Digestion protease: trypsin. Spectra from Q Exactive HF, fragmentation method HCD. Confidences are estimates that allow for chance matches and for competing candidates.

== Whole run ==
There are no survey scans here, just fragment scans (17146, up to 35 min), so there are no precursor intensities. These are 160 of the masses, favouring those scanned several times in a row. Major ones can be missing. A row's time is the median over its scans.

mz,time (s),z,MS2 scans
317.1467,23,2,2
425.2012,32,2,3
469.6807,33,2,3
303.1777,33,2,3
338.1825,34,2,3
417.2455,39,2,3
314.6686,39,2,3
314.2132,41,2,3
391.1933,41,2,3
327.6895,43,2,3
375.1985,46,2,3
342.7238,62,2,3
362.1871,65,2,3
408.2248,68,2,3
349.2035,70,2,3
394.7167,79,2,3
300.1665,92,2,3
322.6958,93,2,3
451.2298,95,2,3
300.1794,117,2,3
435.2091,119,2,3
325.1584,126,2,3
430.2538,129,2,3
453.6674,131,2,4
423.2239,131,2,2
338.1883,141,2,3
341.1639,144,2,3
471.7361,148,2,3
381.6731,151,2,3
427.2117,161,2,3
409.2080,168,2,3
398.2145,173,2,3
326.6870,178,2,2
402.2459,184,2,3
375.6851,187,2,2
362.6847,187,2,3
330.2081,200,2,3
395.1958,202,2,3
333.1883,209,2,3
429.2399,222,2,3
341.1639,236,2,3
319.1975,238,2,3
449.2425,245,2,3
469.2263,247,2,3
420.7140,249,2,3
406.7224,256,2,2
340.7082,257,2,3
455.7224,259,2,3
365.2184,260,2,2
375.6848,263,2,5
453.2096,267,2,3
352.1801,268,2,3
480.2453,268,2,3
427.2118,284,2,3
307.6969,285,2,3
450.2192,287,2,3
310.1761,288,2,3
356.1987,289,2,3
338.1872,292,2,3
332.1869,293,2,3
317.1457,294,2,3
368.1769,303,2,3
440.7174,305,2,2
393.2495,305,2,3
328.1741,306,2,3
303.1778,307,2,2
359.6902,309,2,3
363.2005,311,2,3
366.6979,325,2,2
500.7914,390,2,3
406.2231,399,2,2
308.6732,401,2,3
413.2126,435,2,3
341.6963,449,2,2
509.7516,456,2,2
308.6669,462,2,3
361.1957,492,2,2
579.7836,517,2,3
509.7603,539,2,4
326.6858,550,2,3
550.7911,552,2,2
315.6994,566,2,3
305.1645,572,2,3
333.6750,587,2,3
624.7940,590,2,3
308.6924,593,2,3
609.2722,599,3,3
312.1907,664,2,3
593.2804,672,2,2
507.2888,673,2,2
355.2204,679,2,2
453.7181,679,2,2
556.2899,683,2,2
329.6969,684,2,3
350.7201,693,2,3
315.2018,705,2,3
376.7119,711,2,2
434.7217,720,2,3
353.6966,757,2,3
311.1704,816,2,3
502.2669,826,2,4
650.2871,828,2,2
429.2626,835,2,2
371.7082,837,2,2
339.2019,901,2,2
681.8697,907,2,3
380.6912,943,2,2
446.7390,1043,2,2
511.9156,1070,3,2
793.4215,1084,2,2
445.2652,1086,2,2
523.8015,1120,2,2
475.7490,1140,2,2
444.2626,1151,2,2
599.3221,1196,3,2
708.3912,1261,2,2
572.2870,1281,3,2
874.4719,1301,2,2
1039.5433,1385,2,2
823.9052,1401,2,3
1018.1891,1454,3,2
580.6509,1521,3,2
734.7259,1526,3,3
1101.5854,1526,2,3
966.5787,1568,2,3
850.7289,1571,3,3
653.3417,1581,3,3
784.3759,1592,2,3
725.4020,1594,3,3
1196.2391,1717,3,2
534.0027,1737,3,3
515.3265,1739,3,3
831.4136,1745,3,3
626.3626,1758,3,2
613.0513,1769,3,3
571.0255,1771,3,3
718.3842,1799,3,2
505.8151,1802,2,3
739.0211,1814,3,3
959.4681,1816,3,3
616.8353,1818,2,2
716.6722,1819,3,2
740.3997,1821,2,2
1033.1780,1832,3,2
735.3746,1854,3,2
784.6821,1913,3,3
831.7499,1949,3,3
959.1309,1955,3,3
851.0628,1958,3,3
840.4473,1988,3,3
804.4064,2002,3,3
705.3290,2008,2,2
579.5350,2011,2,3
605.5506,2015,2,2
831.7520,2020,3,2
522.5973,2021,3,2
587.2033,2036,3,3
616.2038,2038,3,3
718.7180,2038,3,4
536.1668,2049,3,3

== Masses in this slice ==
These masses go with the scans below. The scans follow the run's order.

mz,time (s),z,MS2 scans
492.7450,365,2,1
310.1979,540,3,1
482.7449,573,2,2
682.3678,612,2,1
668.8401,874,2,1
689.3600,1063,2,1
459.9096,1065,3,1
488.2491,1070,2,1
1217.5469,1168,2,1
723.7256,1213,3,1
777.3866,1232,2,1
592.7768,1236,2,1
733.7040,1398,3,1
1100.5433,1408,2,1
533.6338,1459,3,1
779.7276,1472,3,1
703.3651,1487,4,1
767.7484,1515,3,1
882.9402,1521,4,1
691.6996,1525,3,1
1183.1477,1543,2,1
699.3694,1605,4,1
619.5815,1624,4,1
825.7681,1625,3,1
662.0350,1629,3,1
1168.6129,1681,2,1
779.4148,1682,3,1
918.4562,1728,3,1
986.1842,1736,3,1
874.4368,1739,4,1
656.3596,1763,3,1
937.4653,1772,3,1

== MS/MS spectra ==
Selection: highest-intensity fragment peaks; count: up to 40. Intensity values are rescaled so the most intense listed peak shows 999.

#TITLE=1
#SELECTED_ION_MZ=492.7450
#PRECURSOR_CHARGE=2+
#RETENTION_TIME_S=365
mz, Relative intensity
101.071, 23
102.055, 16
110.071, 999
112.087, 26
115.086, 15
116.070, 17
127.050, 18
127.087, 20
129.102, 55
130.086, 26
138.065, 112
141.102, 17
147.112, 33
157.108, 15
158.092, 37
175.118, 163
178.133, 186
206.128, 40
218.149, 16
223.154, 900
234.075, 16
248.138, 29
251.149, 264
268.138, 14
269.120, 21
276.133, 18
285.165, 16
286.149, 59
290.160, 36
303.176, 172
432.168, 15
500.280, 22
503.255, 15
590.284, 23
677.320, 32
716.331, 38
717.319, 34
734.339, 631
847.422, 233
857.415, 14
Proposed peptides: {"HIGSSAEQR": 0.99}
Peak identities:
- y1 +R, 175.12
- y2 +Q, 303.18
- y4 +AE, 503.26
- y5 +S, 590.28
- y6 +S, 677.32
- y7 +G, 734.34
- y8 +I, 847.42
- b2 +HI, 251.15
- y1-18, 157.11
- y1-17, 158.09
- y2-18, 285.17
- y2-17, 286.15
- y7-18, 716.33
- y7-17, 717.32
- b3-18, 290.16
- a2, 223.15
- immonium Q, 101.07
- immonium E, 102.06
- immonium H, 110.07
- immonium R-17, 112.09

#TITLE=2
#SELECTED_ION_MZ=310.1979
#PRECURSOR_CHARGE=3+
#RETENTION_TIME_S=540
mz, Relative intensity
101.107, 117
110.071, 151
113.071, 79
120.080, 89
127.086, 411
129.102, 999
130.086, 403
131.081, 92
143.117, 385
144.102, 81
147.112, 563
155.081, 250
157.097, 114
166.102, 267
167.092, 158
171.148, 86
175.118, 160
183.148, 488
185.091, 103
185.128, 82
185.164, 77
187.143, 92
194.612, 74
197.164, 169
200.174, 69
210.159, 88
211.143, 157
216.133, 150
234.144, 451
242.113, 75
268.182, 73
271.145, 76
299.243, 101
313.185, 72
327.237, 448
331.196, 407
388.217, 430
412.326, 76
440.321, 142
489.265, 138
Proposed peptides: {"KVVLTGPSK": 0.99}
Peak identities:
- y1 +K, 147.11
- y2 +S, 234.14
- y3 +P, 331.20
- y3^2, 166.10
- y4 +G, 388.22
- y4^2, 194.61
- y5 +T, 489.27
- b3 +KVV, 327.24
- b4 +L, 440.32
- y1-18, 129.10
- y1-17, 130.09
- y2-18, 216.13
- y3-18, 313.19
- y3-18^2, 157.10
- b2-18, 210.16
- b2-17, 211.14
- a1, 101.11
- a2, 200.17
- a3, 299.24
- a4, 412.33
- internal GP-28, 127.09
- internal GP, 155.08
- internal PS, 185.09
- internal GPS, 242.11

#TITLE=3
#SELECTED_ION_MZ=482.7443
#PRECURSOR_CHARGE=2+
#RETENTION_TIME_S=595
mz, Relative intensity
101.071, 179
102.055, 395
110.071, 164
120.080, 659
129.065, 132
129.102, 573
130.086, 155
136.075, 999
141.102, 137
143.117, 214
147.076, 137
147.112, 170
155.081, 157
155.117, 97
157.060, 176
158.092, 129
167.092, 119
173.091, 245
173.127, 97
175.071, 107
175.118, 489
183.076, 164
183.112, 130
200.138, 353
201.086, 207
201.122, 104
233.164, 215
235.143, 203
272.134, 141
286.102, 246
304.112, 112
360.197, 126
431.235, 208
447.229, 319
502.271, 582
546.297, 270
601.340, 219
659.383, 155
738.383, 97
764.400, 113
Proposed peptides: {"EAYVAAANR": 0.99}
Peak identities:
- y1 +R, 175.12
- y3 +AN, 360.20
- y4 +A, 431.24
- y5 +A, 502.27
- y6 +V, 601.34
- y7 +Y, 764.40
- b2 +EA, 201.09
- y1-17, 158.09
- y2-17, 272.13
- b2-18, 183.08
- a1, 102.06
- a2, 173.09
- immonium Y, 136.08

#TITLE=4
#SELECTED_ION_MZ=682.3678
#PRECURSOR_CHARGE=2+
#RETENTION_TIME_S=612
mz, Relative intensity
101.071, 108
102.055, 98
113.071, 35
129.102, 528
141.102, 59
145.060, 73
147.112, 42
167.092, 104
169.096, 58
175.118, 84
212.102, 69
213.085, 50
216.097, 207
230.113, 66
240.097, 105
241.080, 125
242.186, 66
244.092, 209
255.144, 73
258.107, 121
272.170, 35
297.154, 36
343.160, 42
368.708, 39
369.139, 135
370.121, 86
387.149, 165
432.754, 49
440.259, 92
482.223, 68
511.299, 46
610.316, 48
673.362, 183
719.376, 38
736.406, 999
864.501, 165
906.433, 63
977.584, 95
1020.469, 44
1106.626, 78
Proposed peptides: {"QEELKPQAPAPR": 0.99}
Peak identities:
- y1 +R, 175.12
- y2 +P, 272.17
- y4 +PA, 440.26
- y5 +A, 511.30
- y7 +PQ, 736.41
- y7^2, 368.71
- y8 +K, 864.50
- y8^2, 432.75
- y9 +L, 977.58
- y10 +E, 1106.63
- b2 +QE, 258.11
- b3 +E, 387.15
- y2-17, 255.14
- y7-17, 719.38
- b2-18, 240.10
- b2-17, 241.08
- b3-18, 369.14
- b3-17, 370.12
- b4-18, 482.22
- b5-18, 610.32
- a1, 101.07
- a2, 230.11
- p-18^2, 673.36
- internal AP-28, 141.10
- internal AP, 169.10
- internal LK, 242.19
- internal PQA, 297.15
- immonium E, 102.06

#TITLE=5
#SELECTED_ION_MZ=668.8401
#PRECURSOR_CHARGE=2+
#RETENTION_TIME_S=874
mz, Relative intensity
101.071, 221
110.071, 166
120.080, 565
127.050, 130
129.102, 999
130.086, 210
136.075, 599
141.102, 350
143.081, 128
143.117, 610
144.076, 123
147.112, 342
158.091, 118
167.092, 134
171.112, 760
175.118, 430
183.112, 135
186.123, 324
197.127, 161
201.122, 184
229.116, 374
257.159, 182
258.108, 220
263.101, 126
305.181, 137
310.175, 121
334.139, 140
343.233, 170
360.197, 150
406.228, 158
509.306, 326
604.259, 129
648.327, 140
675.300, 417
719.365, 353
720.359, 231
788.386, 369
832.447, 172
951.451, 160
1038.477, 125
Proposed peptides: none found

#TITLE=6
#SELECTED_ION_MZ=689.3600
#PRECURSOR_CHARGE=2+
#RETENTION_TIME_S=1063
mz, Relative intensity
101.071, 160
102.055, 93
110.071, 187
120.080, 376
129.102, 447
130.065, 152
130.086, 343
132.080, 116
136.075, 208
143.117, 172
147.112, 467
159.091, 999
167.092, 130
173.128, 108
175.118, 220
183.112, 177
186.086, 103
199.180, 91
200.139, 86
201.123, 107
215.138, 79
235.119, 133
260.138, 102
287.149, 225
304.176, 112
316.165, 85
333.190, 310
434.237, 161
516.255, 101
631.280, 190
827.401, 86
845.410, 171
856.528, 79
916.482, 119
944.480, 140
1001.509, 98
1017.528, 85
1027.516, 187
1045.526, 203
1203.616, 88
Proposed peptides: {"FRPDDITVTWK": 0.99}
Peak identities:
- y1 +K, 147.11
- y2 +W, 333.19
- y3 +T, 434.24
- b2 +FR, 304.18
- b4 +PD, 516.26
- b5 +D, 631.28
- b7 +IT, 845.41
- b8 +V, 944.48
- b9 +T, 1045.53
- y1-18, 129.10
- y1-17, 130.09
- y2-17, 316.17
- b2-17, 287.15
- b7-18, 827.40
- b9-18, 1027.52
- a8, 916.48
- a9, 1017.53
- internal TV-28, 173.13
- internal TV-18, 183.11
- internal TV, 201.12
- internal IT, 215.14
- immonium F, 120.08
- immonium W, 159.09

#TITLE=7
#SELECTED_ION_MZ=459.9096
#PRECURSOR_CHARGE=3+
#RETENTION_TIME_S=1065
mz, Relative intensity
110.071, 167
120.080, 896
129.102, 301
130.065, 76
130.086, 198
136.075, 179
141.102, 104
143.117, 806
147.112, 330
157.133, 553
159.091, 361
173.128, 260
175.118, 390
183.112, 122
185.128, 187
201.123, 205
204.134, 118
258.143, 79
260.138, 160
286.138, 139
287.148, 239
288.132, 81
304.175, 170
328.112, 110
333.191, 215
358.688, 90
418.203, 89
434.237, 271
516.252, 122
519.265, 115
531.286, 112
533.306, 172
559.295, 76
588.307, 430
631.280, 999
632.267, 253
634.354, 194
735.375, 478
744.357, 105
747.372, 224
Same neutral mass as scan 6, in a different charge state and at about the same time. Shared peaks include that scan's b2, b4, b5, y1, y2 and y3.
Proposed peptides: {"FRPDDITVTWK": 0.99}
Peak identities:
- y1 +K, 147.11
- y2 +W, 333.19
- y3 +T, 434.24
- y4 +V, 533.31
- y5 +T, 634.35
- b2 +FR, 304.18
- b4 +PD, 516.25
- b5 +D, 631.28
- b6 +I, 744.36
- y1-18, 129.10
- y1-17, 130.09
- b2-17, 287.15
- internal TV-28, 173.13
- internal TV-18, 183.11
- internal TV, 201.12
- internal TW-28, 260.14
- internal TW, 288.13
- internal PDD, 328.11
- immonium F, 120.08
- immonium W, 159.09

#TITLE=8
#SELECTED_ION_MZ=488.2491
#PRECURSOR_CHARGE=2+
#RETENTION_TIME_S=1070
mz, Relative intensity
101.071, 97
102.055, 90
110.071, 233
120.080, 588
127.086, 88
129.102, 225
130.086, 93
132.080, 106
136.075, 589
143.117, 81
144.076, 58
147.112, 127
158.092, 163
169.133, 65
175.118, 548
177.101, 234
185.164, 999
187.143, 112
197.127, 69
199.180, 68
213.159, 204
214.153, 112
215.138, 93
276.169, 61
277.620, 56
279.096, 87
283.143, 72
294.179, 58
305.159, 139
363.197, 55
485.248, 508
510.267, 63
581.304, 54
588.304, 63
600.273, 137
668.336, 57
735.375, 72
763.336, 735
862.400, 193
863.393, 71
Proposed peptides: {"IVYDYFR": 0.99}
Peak identities:
- y1 +R, 175.12
- y3 +YF, 485.25
- y4 +D, 600.27
- y5 +Y, 763.34
- y6 +V, 862.40
- b2 +IV, 213.16
- y1-17, 158.09
- y2-17, 305.16
- a2, 185.16
- internal YD, 279.10
- immonium F, 120.08
- immonium Y, 136.08

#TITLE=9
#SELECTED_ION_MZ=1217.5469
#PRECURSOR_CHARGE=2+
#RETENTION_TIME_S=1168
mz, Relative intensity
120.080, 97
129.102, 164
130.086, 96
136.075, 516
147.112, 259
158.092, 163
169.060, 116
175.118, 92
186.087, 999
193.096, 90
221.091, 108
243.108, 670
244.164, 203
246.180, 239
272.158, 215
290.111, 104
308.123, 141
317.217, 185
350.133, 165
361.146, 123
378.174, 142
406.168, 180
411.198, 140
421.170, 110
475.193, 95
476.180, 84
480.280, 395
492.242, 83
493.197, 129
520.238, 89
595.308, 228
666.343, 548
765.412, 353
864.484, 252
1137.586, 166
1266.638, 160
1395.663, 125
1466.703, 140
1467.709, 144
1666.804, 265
Proposed peptides: {"NAGYSVDGGM(ox)AEEC(cam)IVVADYAVK": 0.99}
Peak identities:
- y1 +K, 147.11
- y2 +V, 246.18
- y3 +A, 317.22
- y4 +Y, 480.28
- y5 +D, 595.31
- y6 +A, 666.34
- y7 +V, 765.41
- y8 +V, 864.48
- y10 +C(cam)I, 1137.59
- y11 +E, 1266.64
- y12 +E, 1395.66
- y13 +A, 1466.70
- b2 +NA, 186.09
- b3 +G, 243.11
- b4 +Y, 406.17
- b5 +S, 493.20
- y1-18, 129.10
- y1-17, 130.09
- b2-17, 169.06
- b5-18, 475.19
- b5-17, 476.18
- a2, 158.09
- a4, 378.17
- internal GY-28, 193.10
- internal GY, 221.09
- internal GYS-18, 290.11
- internal GYS, 308.12
- internal ADY, 350.13
- internal ADYA, 421.17
- immonium Y, 136.08
- y13 M+1, 1467.71

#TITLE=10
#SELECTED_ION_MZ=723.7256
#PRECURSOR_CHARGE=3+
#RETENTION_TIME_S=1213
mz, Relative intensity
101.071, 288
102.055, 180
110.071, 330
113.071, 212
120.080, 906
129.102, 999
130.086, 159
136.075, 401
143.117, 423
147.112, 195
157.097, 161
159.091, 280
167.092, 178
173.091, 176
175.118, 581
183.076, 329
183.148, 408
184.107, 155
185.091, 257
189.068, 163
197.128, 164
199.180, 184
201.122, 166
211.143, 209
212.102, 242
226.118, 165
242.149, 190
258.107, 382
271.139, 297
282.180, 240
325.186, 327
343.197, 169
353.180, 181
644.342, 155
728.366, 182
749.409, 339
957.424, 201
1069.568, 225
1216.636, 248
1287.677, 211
Proposed peptides: {"EAGLLTSPIAFTNTHSVGVVR": 0.90}
Peak identities:
- y1 +R, 175.12
- y10, 1069.57
- y11 +F, 1216.64
- y12 +A, 1287.68
- y12^2, 644.34
- y14^2 +PI, 749.41
- b3 +EAG, 258.11
- b2-18, 183.08
- b4-18, 353.18
- a1, 102.06
- a2, 173.09
- internal AGL, 242.15
- internal PIA, 282.18
- internal SVGV, 343.20
- immonium H, 110.07
- immonium F, 120.08

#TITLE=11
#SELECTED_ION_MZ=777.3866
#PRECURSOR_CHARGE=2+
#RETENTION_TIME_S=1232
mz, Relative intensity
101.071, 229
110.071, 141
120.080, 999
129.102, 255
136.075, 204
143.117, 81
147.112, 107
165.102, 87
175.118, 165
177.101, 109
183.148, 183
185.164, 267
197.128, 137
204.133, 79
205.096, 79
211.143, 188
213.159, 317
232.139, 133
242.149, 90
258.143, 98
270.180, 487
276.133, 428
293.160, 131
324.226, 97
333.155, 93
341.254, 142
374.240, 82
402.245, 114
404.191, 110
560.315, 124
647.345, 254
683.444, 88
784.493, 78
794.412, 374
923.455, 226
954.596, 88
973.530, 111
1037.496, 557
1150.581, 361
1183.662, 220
Proposed peptides: {"AGFQLNEFSSAGLGR": 0.99}
Peak identities:
- y1 +R, 175.12
- y2 +G, 232.14
- y4 +GL, 402.25
- y6 +SA, 560.32
- y7 +S, 647.35
- y8 +F, 794.41
- y9 +E, 923.46
- y10 +N, 1037.50
- y11 +L, 1150.58
- b3 +AGF, 276.13
- b4 +Q, 404.19
- a2, 101.07
- internal GF-28, 177.10
- internal GF, 205.10
- internal QL, 242.15
- internal GFQ, 333.16
- immonium F, 120.08

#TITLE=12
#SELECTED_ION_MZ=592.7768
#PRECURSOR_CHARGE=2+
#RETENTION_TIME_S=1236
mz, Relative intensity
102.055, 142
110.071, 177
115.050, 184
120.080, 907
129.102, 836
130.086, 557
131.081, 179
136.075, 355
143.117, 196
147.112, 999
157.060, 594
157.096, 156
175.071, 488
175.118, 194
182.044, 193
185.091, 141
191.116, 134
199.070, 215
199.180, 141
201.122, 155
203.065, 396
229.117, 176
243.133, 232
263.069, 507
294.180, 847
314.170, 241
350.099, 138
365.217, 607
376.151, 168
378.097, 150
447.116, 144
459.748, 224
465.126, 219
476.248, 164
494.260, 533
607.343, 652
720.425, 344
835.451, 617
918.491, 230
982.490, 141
Proposed peptides: {"SDM(ox)DLLEAFK": 0.99}
Peak identities:
- y1 +K, 147.11
- y2 +F, 294.18
- y3 +A, 365.22
- y4 +E, 494.26
- y5 +L, 607.34
- y6 +L, 720.43
- y7 +D, 835.45
- y8 +M(ox), 982.49
- b2 +SD, 203.07
- b3 +M(ox), 350.10
- b4 +D, 465.13
- y1-18, 129.10
- y1-17, 130.09
- y4-18, 476.25
- y8-64, 918.49
- b4-18, 447.12
- a2, 175.07
- internal DL-28, 201.12
- internal DL, 229.12
- internal LE, 243.13
- internal DM(ox), 263.07
- internal LEA, 314.17
- internal M(ox)DL, 376.15
- internal DM(ox)D, 378.10
- immonium E, 102.06
- immonium F, 120.08

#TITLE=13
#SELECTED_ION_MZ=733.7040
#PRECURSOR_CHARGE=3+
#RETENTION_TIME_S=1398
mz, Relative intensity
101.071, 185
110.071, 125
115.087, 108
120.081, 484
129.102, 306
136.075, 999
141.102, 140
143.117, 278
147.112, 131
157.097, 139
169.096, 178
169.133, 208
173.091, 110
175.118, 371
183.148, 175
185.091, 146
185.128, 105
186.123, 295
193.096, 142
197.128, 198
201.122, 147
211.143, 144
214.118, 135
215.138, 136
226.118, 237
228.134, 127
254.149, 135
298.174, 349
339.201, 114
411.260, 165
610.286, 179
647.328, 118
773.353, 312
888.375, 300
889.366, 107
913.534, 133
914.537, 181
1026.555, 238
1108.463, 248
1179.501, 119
Proposed peptides: {"SPLLPQLGLTAGYDYTNGYR": 0.90}
Peak identities:
- y1 +R, 175.12
- y5, 610.29
- y6 +Y, 773.35
- y7 +D, 888.38
- y9 +GY, 1108.46
- y10 +A, 1179.50
- b2 +SP, 185.09
- b3 +L, 298.17
- b4 +L, 411.26
- a2, 157.10
- internal LPQ, 339.20
- immonium Q, 101.07
- immonium Y, 136.08

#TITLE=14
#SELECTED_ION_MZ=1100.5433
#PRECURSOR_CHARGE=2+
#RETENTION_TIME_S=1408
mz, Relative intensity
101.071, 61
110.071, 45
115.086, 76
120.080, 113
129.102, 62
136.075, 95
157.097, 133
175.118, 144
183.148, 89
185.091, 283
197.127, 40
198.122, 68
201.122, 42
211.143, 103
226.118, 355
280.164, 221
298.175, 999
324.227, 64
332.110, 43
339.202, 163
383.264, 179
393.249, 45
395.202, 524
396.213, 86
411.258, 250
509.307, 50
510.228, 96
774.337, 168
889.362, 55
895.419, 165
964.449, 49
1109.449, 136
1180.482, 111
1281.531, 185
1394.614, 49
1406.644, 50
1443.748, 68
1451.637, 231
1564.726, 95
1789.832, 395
Against scan 13, the neutral mass is about 0.98 Da heavier. Shared peaks include scan 13's b2, b3, b4 and y1. Moved by the same mass: scan 13's y6 to 774.34, y7 to 889.36, y9 to 1109.45, y10 to 1180.48.
Proposed peptides: {"SPLLPQLGLTAGYDYTN(deam)GYR": 0.99}
Peak identities:
- y1 +R, 175.12
- y3 +GY, 395.20
- y4 +N(deam), 510.23
- y6 +YT, 774.34
- y7 +D, 889.36
- y9 +GY, 1109.45
- y10 +A, 1180.48
- y11 +T, 1281.53
- y12 +L, 1394.61
- y13 +G, 1451.64
- y14 +L, 1564.73
- y16 +PQ, 1789.83
- y16^2, 895.42
- b2 +SP, 185.09
- b3 +L, 298.18
- b4 +L, 411.26
- b3-18, 280.16
- b4-18, 393.25
- a2, 157.10
- a4, 383.26
- internal PL-28, 183.15
- internal PQ-28, 198.12
- internal PL, 211.14
- internal PQ, 226.12
- internal PLL, 324.23
- internal LPQ, 339.20
- internal PQLGL, 509.31
- immonium Q, 101.07
- immonium Y, 136.08

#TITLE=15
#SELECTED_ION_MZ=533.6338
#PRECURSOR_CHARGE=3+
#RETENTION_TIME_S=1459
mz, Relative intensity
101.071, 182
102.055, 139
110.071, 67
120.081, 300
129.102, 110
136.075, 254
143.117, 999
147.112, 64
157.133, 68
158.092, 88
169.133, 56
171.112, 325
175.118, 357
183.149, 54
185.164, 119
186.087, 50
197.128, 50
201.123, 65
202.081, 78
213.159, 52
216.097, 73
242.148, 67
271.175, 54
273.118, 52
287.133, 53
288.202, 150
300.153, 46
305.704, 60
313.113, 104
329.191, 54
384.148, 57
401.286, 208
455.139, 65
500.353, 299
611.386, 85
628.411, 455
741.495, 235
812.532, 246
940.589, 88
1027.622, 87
Proposed peptides: {"GIESNASQALQVLLR": 0.99}
Peak identities:
- y1 +R, 175.12
- y2 +L, 288.20
- y3 +L, 401.29
- y4 +V, 500.35
- y5 +Q, 628.41
- y6 +L, 741.50
- y7 +A, 812.53
- y8 +Q, 940.59
- y9 +S, 1027.62
- b2 +GI, 171.11
- b3 +E, 300.15
- y1-17, 158.09
- y2-17, 271.18
- y5-17, 611.39
- a2, 143.12
- internal VL-28, 185.16
- internal NA, 186.09
- internal SN, 202.08
- internal VL, 213.16
- internal SQ, 216.10
- internal LQ, 242.15
- internal SNA, 273.12
- internal ASQ, 287.13
- immonium Q, 101.07
- immonium E, 102.06

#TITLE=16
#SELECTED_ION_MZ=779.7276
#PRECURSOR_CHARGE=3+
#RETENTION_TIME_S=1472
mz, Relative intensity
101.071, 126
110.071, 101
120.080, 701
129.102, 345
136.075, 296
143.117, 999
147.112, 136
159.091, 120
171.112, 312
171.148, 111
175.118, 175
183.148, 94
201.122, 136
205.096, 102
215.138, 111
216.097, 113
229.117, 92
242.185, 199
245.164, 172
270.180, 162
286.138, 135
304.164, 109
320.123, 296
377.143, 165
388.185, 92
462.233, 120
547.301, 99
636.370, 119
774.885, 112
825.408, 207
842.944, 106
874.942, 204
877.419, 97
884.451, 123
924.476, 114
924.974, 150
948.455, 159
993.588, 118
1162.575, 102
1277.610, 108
Proposed peptides: {"GIDGFVVTSALDTLAESNPM(ox)RK": 0.99}
Peak identities:
- y1 +K, 147.11
- y4 +PM(ox)R, 547.30
- y7 +ESN, 877.42
- y8 +A, 948.46
- y10 +TL, 1162.58
- y11 +D, 1277.61
- y14^2 +SAL, 774.89
- y15^2 +T, 825.41
- y16^2 +V, 874.94
- y17^2 +V, 924.48
- b2 +GI, 171.11
- b3 +D, 286.14
- y1-18, 129.10
- y8-64, 884.45
- y16-64^2, 842.94
- a2, 143.12
- internal VT, 201.12
- internal GF, 205.10
- internal TL, 215.14
- internal ID, 229.12
- internal GFV, 304.16
- internal DGF, 320.12
- immonium F, 120.08
- y17^2 M+1, 924.97

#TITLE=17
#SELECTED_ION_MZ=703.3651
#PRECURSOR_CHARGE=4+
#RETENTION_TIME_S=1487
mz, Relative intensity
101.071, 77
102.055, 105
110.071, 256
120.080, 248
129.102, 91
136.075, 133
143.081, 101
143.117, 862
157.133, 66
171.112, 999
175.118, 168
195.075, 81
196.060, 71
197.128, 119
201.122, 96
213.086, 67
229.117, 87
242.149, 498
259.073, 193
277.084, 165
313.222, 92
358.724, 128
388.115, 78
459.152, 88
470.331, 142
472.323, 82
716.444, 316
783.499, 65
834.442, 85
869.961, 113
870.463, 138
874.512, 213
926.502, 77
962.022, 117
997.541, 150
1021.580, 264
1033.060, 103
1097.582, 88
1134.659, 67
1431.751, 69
Proposed peptides: {"VAAVEM(ox)EAAAIAHVC(cam)HLFGTPFVVVR": 0.99}
Peak identities:
- y1 +R, 175.12
- y4 +VVV, 472.32
- y6 +PF, 716.44
- y6^2, 358.72
- y8 +GT, 874.51
- y9 +F, 1021.58
- y10 +L, 1134.66
- y12 +C(cam)H, 1431.75
- y14^2 +HV, 834.44
- y15^2 +A, 869.96
- y16^2 +I, 926.50
- y17^2 +A, 962.02
- y18^2 +A, 997.54
- y19^2 +A, 1033.06
- y20^2 +E, 1097.58
- b2 +VA, 171.11
- b3 +A, 242.15
- a2, 143.12
- internal AA, 143.08
- internal VE-28, 201.12
- internal VE, 229.12
- internal EM(ox)-18, 259.07
- internal EM(ox), 277.08
- immonium E, 102.06
- immonium H, 110.07
- immonium F, 120.08
- y15^2 M+1, 870.46

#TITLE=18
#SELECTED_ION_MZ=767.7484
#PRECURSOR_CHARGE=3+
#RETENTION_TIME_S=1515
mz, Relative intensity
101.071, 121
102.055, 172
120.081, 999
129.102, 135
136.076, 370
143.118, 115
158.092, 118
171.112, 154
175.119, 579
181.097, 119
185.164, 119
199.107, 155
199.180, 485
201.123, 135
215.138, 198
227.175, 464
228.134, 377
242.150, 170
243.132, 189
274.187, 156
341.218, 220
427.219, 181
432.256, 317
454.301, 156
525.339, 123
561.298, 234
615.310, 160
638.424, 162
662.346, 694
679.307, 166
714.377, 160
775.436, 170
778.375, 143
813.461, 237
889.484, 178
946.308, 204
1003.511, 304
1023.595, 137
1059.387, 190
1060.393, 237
Proposed peptides: {"LIVQLAPTIDSFNNLTEGSLR": 0.99}
Peak identities:
- y1 +R, 175.12
- y4 +GSL, 432.26
- y5 +E, 561.30
- y6 +T, 662.35
- y7 +L, 775.44
- y9 +NN, 1003.51
- b2 +LI, 227.18
- b4 +VQ, 454.30
- b6 +LA, 638.42
- y1-17, 158.09
- a2, 199.18
- internal PT-28, 171.11
- internal PT-18, 181.10
- internal PT, 199.11
- internal SL, 201.12
- internal TI, 215.14
- internal VQ, 228.13
- internal QL, 242.15
- internal IVQ, 341.22
- internal PTID, 427.22
- immonium Q, 101.07
- immonium E, 102.06
- immonium F, 120.08

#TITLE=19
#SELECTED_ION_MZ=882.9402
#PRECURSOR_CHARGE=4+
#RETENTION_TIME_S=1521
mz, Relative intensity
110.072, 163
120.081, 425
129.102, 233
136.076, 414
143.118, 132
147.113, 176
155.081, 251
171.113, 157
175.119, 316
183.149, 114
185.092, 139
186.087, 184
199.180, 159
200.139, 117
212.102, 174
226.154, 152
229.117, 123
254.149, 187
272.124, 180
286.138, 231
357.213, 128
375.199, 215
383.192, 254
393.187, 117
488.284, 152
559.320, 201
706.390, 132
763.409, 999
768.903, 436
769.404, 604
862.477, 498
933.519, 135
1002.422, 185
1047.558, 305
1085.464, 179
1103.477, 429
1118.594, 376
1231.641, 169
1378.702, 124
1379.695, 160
Proposed peptides: {"TPGHPEYGYTPGVETTTGPLGQGIANAVGFAIAER": 0.90}
Peak identities:
- y1 +R, 175.12
- y3 +AE, 375.20
- y4 +I, 488.28
- y5 +A, 559.32
- y6 +F, 706.39
- y7 +G, 763.41
- y8 +V, 862.48
- y9 +A, 933.52
- y10 +N, 1047.56
- y11 +A, 1118.59
- b4, 393.19
- b9, 1002.42
- b10 +T, 1103.48
- b10-18, 1085.46
- a2, 171.11
- internal PG, 155.08
- internal GQ, 186.09
- internal VE, 229.12
- internal PGV, 254.15
- internal GVE, 286.14
- internal PGVE, 383.19
- immonium H, 110.07
- immonium F, 120.08
- immonium Y, 136.08

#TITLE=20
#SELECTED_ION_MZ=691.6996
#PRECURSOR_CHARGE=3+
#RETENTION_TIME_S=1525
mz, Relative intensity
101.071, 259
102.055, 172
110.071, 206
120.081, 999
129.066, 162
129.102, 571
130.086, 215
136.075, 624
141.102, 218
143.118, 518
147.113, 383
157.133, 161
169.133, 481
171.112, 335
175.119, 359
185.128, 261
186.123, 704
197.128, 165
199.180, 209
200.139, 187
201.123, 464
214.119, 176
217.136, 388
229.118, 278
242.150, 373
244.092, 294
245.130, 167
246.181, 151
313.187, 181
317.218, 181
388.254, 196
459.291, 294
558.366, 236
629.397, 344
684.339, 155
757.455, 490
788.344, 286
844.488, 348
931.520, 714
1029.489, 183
Proposed peptides: {"LMDEEGILAGISSGAAVAAAVK": 0.99}
Peak identities:
- y1 +K, 147.11
- y2 +V, 246.18
- y3 +A, 317.22
- y4 +A, 388.25
- y5 +A, 459.29
- y7 +AV, 629.40
- y9 +GA, 757.46
- y10 +S, 844.49
- y11 +S, 931.52
- b2 +LM, 245.13
- b7, 788.34
- b10 +LAG, 1029.49
- y1-18, 129.10
- y1-17, 130.09
- a2, 217.14
- internal AAA, 214.12
- internal LAG, 242.15
- internal AAVA, 313.19
- immonium E, 102.06

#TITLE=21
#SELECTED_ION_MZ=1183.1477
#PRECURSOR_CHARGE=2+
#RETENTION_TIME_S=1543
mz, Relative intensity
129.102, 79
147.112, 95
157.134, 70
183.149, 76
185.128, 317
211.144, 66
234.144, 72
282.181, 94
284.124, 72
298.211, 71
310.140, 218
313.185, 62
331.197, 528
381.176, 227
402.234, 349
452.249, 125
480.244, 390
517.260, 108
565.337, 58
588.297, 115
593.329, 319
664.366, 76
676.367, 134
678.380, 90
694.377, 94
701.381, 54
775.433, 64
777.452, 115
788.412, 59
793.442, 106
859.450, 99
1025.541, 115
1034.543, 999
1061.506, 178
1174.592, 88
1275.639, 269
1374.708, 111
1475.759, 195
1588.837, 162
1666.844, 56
Proposed peptides: {"IALPPDAVLTVTLSDASLADAPSK": 0.99}
Peak identities:
- y1 +K, 147.11
- y2 +S, 234.14
- y3 +P, 331.20
- y4 +A, 402.23
- y5 +D, 517.26
- y6 +A, 588.30
- y7 +L, 701.38
- y8 +S, 788.41
- y9 +A, 859.45
- y11 +SD, 1061.51
- y12 +L, 1174.59
- y13 +T, 1275.64
- y14 +V, 1374.71
- y15 +T, 1475.76
- y16 +L, 1588.84
- y21^2, 1034.54
- b2 +IA, 185.13
- b3 +L, 298.21
- b7, 678.38
- b8 +V, 777.45
- y1-18, 129.10
- y3-18, 313.19
- y21-18^2, 1025.54
- a2, 157.13
- internal LP-28, 183.15
- internal LP, 211.14
- internal ALP, 282.18
- internal PDA, 284.12
- internal PPD, 310.14
- internal PPDA, 381.18
- internal PPDAV, 480.24
- internal PPDAVL, 593.33

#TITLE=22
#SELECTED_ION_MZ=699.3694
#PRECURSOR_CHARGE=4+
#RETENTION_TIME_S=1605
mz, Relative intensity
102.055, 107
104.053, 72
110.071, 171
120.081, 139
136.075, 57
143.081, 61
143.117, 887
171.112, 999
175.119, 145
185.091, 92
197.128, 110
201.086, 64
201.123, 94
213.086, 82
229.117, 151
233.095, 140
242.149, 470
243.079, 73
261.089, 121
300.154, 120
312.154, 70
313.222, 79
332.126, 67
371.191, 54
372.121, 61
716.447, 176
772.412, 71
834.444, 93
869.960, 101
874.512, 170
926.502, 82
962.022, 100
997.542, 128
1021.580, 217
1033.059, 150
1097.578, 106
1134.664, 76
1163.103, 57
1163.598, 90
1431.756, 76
Compared with scan 17, the neutral mass is about 15.98 Da lighter. Shared peaks include scan 17's y12, y14^2, y15^2, y16^2, y17^2, y18^2, y19^2 and y20^2.
Proposed peptides: {"VAAVEMEAAAIAHVC(cam)HLFGTPFVVVR": 0.99}
Peak identities:
- y1 +R, 175.12
- y6, 716.45
- y8 +GT, 874.51
- y9 +F, 1021.58
- y10 +L, 1134.66
- y12 +C(cam)H, 1431.76
- y14^2 +HV, 834.44
- y15^2 +A, 869.96
- y16^2 +I, 926.50
- y17^2 +A, 962.02
- y18^2 +A, 997.54
- y19^2 +A, 1033.06
- y20^2 +E, 1097.58
- y21^2 +M, 1163.10
- b2 +VA, 171.11
- b3 +A, 242.15
- a2, 143.12
- internal AA, 143.08
- internal EA, 201.09
- internal VE-28, 201.12
- internal VE, 229.12
- internal EM-28, 233.10
- internal EM-18, 243.08
- internal EM, 261.09
- internal AVE, 300.15
- internal MEA, 332.13
- internal AAVE, 371.19
- immonium E, 102.06
- immonium M, 104.05
- immonium H, 110.07
- immonium F, 120.08
- y21^2 M+1, 1163.60

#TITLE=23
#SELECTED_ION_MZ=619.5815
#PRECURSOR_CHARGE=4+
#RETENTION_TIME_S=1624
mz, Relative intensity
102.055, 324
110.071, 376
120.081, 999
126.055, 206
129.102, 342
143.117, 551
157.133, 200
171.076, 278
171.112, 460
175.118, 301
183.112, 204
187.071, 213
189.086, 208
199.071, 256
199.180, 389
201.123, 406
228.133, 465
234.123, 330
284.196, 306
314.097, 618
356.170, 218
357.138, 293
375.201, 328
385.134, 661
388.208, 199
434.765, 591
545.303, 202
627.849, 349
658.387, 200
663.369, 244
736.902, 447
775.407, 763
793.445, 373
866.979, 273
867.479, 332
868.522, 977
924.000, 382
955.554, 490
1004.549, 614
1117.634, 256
Proposed peptides: {"ESDALLNFLFAHITKPEFQVR": 0.99}
Peak identities:
- y1 +R, 175.12
- y6, 775.41
- y6^2, 388.21
- y8 +TK, 1004.55
- y9 +I, 1117.63
- y10^2 +H, 627.85
- y11^2 +A, 663.37
- y12^2 +F, 736.90
- y13^2 +L, 793.45
- y14^2 +F, 866.98
- y15^2 +N, 924.00
- b2-18, 199.07
- b3-18, 314.10
- b4-18, 385.13
- a1, 102.06
- a2, 189.09
- internal DA, 187.07
- internal LN, 228.13
- internal FAH, 356.17
- internal LNF, 375.20
- immonium H, 110.07
- immonium F, 120.08
- y14^2 M+1, 867.48

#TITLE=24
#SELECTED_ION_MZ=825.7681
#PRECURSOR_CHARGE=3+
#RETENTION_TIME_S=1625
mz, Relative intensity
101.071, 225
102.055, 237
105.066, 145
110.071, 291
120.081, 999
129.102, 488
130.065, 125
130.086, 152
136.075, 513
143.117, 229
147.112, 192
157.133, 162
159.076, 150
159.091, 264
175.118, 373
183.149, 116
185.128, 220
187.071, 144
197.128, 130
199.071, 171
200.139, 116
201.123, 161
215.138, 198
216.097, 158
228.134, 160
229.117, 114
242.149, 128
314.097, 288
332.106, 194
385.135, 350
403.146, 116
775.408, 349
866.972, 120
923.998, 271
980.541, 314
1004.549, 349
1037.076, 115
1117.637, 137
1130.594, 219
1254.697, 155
Same neutral mass as scan 23, at another charge and at about the same time. The peaks in common include that scan's y1, y6, y8, y9, y14^2 and y15^2.
Proposed peptides: {"ESDALLNFLFAHITKPEFQVR": 0.99}
Peak identities:
- y1 +R, 175.12
- y6, 775.41
- y8 +TK, 1004.55
- y9 +I, 1117.64
- y10 +H, 1254.70
- y14^2, 866.97
- y15^2 +N, 924.00
- y16^2 +L, 980.54
- y17^2 +L, 1037.08
- b3 +ESD, 332.11
- b4 +A, 403.15
- b2-18, 199.07
- b3-18, 314.10
- b4-18, 385.14
- a1, 102.06
- internal AL-28, 157.13
- internal DA-28, 159.08
- internal AL, 185.13
- internal DA, 187.07
- internal IT-18, 197.13
- internal LN-28, 200.14
- internal IT, 215.14
- internal LN, 228.13
- immonium Q, 101.07
- immonium H, 110.07
- immonium F, 120.08

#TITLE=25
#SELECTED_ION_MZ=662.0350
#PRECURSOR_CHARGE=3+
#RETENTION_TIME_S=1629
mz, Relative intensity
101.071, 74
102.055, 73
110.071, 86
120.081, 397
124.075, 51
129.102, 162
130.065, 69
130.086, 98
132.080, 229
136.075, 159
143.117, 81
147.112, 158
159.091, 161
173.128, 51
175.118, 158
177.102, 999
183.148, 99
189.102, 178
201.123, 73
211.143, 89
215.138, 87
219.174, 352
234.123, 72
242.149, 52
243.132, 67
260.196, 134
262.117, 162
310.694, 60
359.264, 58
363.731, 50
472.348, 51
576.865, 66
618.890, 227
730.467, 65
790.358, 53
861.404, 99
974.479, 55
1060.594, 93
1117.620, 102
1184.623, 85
Proposed peptides: {"QLAFNLLPLLADEQGSVR": 0.45, "QLAFNLLPLIADEQGSVR": 0.45}
Peak identities (first sequence):
- y1 +R, 175.12
- y8, 861.40
- y9 +L, 974.48
- y11 +PL, 1184.62
- b2 +QL, 242.15
- a1, 101.07
- immonium E, 102.06
- immonium F, 120.08

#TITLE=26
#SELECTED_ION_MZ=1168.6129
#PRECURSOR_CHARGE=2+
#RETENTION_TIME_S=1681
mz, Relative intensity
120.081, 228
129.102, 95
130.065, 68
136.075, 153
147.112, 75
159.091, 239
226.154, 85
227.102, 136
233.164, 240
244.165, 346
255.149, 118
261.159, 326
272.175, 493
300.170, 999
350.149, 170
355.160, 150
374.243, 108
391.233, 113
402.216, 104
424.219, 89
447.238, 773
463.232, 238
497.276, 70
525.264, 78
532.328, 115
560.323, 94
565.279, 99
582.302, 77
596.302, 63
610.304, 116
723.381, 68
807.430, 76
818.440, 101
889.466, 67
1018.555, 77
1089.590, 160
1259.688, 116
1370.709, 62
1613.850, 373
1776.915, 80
Proposed peptides: {"WLFIYPEQGIATVNELAFPK": 0.99}
Peak identities:
- y1 +K, 147.11
- y2 +P, 244.17
- y3 +F, 391.23
- y7, 818.44
- y9 +TV, 1018.56
- y10 +A, 1089.59
- y12 +GI, 1259.69
- y15 +PEQ, 1613.85
- y15^2, 807.43
- y16 +Y, 1776.92
- b2 +WL, 300.17
- b3 +F, 447.24
- b4 +I, 560.32
- b5 +Y, 723.38
- y1-18, 129.10
- y2-18, 226.15
- a2, 272.18
- a4, 532.33
- internal PE, 227.10
- internal LF-28, 233.16
- internal LF, 261.16
- internal PEQ, 355.16
- internal LFI, 374.24
- internal FIY, 424.22
- internal PEQGI, 525.26
- internal PEQGIA, 596.30
- immonium F, 120.08
- immonium Y, 136.08
- immonium W, 159.09

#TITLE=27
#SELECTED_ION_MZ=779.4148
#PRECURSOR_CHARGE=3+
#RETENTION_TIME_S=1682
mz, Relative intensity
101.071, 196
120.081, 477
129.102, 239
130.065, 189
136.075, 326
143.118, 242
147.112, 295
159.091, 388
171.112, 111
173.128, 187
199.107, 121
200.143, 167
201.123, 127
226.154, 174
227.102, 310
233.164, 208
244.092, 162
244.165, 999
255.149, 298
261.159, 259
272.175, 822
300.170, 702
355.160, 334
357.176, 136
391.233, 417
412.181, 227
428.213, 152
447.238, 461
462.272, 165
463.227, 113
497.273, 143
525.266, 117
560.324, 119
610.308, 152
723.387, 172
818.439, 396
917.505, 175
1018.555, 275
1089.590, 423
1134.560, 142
The same neutral mass as scan 26, in a different charge state and at about the same time. Recurring here: that scan's b4, b5, y1, y2, y3, y7, y9 and y10.
Proposed peptides: {"WLFIYPEQGIATVNELAFPK": 0.99}
Peak identities:
- y1 +K, 147.11
- y2 +P, 244.17
- y3 +F, 391.23
- y4 +A, 462.27
- y7 +NEL, 818.44
- y8 +V, 917.51
- y9 +T, 1018.56
- y10 +A, 1089.59
- b2 +WL, 300.17
- b3 +F, 447.24
- b4 +I, 560.32
- b5 +Y, 723.39
- b9, 1134.56
- y1-18, 129.10
- y2-18, 226.15
- a2, 272.18
- internal GI-28, 143.12
- internal GI, 171.11
- internal TV-28, 173.13
- internal PE-28, 199.11
- internal TV, 201.12
- internal PE, 227.10
- internal LF-28, 233.16
- internal NE, 244.09
- internal LF, 261.16
- internal PEQ, 355.16
- internal NEL, 357.18
- internal PEQG, 412.18
- internal EQGI, 428.21
- internal PEQGI, 525.27
- immonium Q, 101.07
- immonium F, 120.08
- immonium Y, 136.08
- immonium W, 159.09

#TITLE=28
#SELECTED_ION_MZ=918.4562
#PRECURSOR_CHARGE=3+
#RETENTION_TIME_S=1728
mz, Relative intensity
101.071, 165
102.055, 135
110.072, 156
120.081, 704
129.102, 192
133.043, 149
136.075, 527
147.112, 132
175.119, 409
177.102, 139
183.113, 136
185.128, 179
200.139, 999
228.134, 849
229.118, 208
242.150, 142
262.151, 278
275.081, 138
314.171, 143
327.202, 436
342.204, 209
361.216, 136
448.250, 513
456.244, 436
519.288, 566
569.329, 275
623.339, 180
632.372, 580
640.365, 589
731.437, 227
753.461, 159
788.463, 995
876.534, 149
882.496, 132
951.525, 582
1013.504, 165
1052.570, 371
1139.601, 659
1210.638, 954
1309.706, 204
Proposed peptides: {"NIVELAIEAGC(cam)NC(cam)VASTYGVLASVSR": 0.99}
Peak identities:
- y1 +R, 175.12
- y2 +S, 262.15
- y3 +V, 361.22
- y4 +S, 448.25
- y5 +A, 519.29
- y6 +L, 632.37
- y7 +V, 731.44
- y8 +G, 788.46
- y9 +Y, 951.53
- y10 +T, 1052.57
- y11 +S, 1139.60
- y12 +A, 1210.64
- y13 +V, 1309.71
- b2 +NI, 228.13
- b3 +V, 327.20
- b4 +E, 456.24
- b5 +L, 569.33
- b6 +A, 640.37
- b8 +IE, 882.50
- b6-17, 623.34
- a2, 200.14
- internal LA, 185.13
- internal VE, 229.12
- internal C(cam)N, 275.08
- internal ELA, 314.17
- internal IVE, 342.20
- immonium E, 102.06
- immonium C(cam), 133.04
- immonium Y, 136.08

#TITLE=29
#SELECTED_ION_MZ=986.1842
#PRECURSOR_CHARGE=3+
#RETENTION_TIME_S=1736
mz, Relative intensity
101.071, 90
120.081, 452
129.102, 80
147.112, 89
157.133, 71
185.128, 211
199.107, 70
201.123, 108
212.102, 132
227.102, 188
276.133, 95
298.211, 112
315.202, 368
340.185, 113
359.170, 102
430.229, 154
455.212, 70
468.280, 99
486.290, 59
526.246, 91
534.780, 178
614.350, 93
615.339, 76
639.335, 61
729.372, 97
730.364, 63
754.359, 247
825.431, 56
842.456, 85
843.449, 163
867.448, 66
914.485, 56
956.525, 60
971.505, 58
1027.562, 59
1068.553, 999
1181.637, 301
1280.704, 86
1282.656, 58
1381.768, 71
Proposed peptides: {"LAISTLEDLAEGSFQTVIPEIDAIDPAK": 0.99}
Peak identities:
- y1 +K, 147.11
- y3 +PA, 315.20
- y4 +D, 430.23
- y6 +AI, 614.35
- y7 +D, 729.37
- y8 +I, 842.46
- y9 +E, 971.51
- y10 +P, 1068.55
- y10^2, 534.78
- y11 +I, 1181.64
- y12 +V, 1280.70
- b2 +LA, 185.13
- b3 +I, 298.21
- b5 +ST, 486.29
- b8 +LED, 843.45
- b9 +L, 956.53
- b10 +A, 1027.56
- y1-18, 129.10
- y2-17, 201.12
- b5-18, 468.28
- b8-18, 825.43
- b13-18, 1282.66
- a2, 157.13
- internal PE-28, 199.11
- internal PE, 227.10
- internal FQ, 276.13
- internal IPE, 340.19
- internal PEID, 455.21
- internal PEIDA, 526.25
- internal PEIDAI, 639.34
- immonium Q, 101.07
- immonium F, 120.08

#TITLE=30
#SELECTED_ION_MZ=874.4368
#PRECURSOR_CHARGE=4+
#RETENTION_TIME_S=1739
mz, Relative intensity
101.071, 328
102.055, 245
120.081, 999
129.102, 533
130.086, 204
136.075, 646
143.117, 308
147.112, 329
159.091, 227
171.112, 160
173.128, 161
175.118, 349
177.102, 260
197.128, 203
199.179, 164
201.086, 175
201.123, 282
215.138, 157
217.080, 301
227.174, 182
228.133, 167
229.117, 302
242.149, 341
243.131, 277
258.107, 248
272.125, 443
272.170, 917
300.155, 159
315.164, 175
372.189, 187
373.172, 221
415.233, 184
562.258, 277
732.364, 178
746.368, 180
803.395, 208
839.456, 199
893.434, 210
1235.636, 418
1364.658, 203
Proposed peptides: no reliable match

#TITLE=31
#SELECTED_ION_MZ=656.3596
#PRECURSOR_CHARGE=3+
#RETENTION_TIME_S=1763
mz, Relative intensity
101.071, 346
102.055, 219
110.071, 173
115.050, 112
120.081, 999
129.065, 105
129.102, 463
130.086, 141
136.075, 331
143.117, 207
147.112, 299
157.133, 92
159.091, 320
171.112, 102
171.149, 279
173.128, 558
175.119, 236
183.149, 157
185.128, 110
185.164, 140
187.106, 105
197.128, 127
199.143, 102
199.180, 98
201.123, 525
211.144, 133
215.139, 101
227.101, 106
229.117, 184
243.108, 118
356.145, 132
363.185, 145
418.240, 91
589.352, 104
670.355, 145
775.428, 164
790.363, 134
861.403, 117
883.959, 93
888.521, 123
Proposed peptides: {"(pyro)-QLAFNLLPLLADEQGSVR": 0.45, "(pyro)-QLAFNLLPLIADEQGSVR": 0.45}
Peak identities (first sequence):
- y1 +R, 175.12
- y4 +GSV, 418.24
- y7 +DEQ, 790.36
- y8 +A, 861.40
- b6, 670.36
- a2, 197.13
- immonium Q, 101.07
- immonium E, 102.06
- immonium F, 120.08

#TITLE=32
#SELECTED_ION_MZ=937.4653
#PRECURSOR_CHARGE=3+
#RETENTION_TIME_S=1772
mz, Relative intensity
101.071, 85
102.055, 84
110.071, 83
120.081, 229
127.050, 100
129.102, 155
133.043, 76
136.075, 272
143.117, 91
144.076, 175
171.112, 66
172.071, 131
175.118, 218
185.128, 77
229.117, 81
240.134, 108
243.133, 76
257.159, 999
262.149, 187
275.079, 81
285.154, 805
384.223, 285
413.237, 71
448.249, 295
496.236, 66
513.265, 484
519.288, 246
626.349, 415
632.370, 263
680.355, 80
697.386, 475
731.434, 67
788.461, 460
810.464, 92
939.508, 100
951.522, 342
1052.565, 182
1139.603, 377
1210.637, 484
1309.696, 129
Against scan 28, this peptide measures about 57.03 Da heavier. The peaks in common include scan 28's y6, y7, y8, y9, y10, y11, y12 and y13. Shifted by that mass: scan 28's b2 to 285.15, b3 to 384.22, b4 to 513.27, b5 to 626.35, b6 to 697.39.
Proposed peptides: {"(cam)-NIVELAIEAGC(cam)NC(cam)VASTYGVLASVSR": 0.90}
Peak identities:
- y1 +R, 175.12
- y2 +S, 262.15
- y4 +SV, 448.25
- y5 +A, 519.29
- y6 +L, 632.37
- y7 +V, 731.43
- y8 +G, 788.46
- y9 +Y, 951.52
- y10 +T, 1052.57
- y11 +S, 1139.60
- y12 +A, 1210.64
- y13 +V, 1309.70
- b1 +(cam)-N, 172.07
- b2 +I, 285.15
- b3 +V, 384.22
- b4 +E, 513.27
- b5 +L, 626.35
- b6 +A, 697.39
- b7 +I, 810.46
- b8 +E, 939.51
- b4-17, 496.24
- b6-17, 680.36
- a1, 144.08
- a2, 257.16
- internal VA-28, 143.12
- internal VA, 171.11
- internal LA, 185.13
- internal VE, 229.12
- internal EL, 243.13
- internal C(cam)N, 275.08
- internal VELA, 413.24
- immonium E, 102.06
- immonium C(cam), 133.04
- immonium Y, 136.08

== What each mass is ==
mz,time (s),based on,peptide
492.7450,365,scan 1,HIGSSAEQR
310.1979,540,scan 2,KVVLTGPSK
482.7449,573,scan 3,EAYVAAANR
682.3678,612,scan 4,QEELKPQAPAPR
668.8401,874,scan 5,unknown
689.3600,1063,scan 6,FRPDDITVTWK
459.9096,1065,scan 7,FRPDDITVTWK
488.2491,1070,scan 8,IVYDYFR
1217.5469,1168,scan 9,NAGYSVDGGM(ox)AEEC(cam)IVVADYAVK
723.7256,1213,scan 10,EAGLLTSPIAFTNTHSVGVVR
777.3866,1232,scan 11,AGFQLNEFSSAGLGR
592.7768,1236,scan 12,SDM(ox)DLLEAFK
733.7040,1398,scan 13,SPLLPQLGLTAGYDYTNGYR
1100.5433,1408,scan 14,SPLLPQLGLTAGYDYTN(deam)GYR
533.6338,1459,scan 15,GIESNASQALQVLLR
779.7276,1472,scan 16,GIDGFVVTSALDTLAESNPM(ox)RK
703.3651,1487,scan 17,VAAVEM(ox)EAAAIAHVC(cam)HLFGTPFVVVR
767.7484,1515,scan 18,LIVQLAPTIDSFNNLTEGSLR
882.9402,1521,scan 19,TPGHPEYGYTPGVETTTGPLGQGIANAVGFAIAER
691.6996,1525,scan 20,LMDEEGILAGISSGAAVAAAVK
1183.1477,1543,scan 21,IALPPDAVLTVTLSDASLADAPSK
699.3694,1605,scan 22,VAAVEMEAAAIAHVC(cam)HLFGTPFVVVR
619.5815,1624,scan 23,ESDALLNFLFAHITKPEFQVR
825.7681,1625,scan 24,ESDALLNFLFAHITKPEFQVR
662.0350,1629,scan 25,QLAFNLLPLLADEQGSVR (I or L uncertain)
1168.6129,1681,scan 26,WLFIYPEQGIATVNELAFPK
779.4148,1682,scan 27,WLFIYPEQGIATVNELAFPK
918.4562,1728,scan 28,NIVELAIEAGC(cam)NC(cam)VASTYGVLASVSR
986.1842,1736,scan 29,LAISTLEDLAEGSFQTVIPEIDAIDPAK
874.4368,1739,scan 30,unknown
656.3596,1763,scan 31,(pyro)-QLAFNLLPLLADEQGSVR (I or L uncertain)
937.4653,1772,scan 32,(cam)-NIVELAIEAGC(cam)NC(cam)VASTYGVLASVSR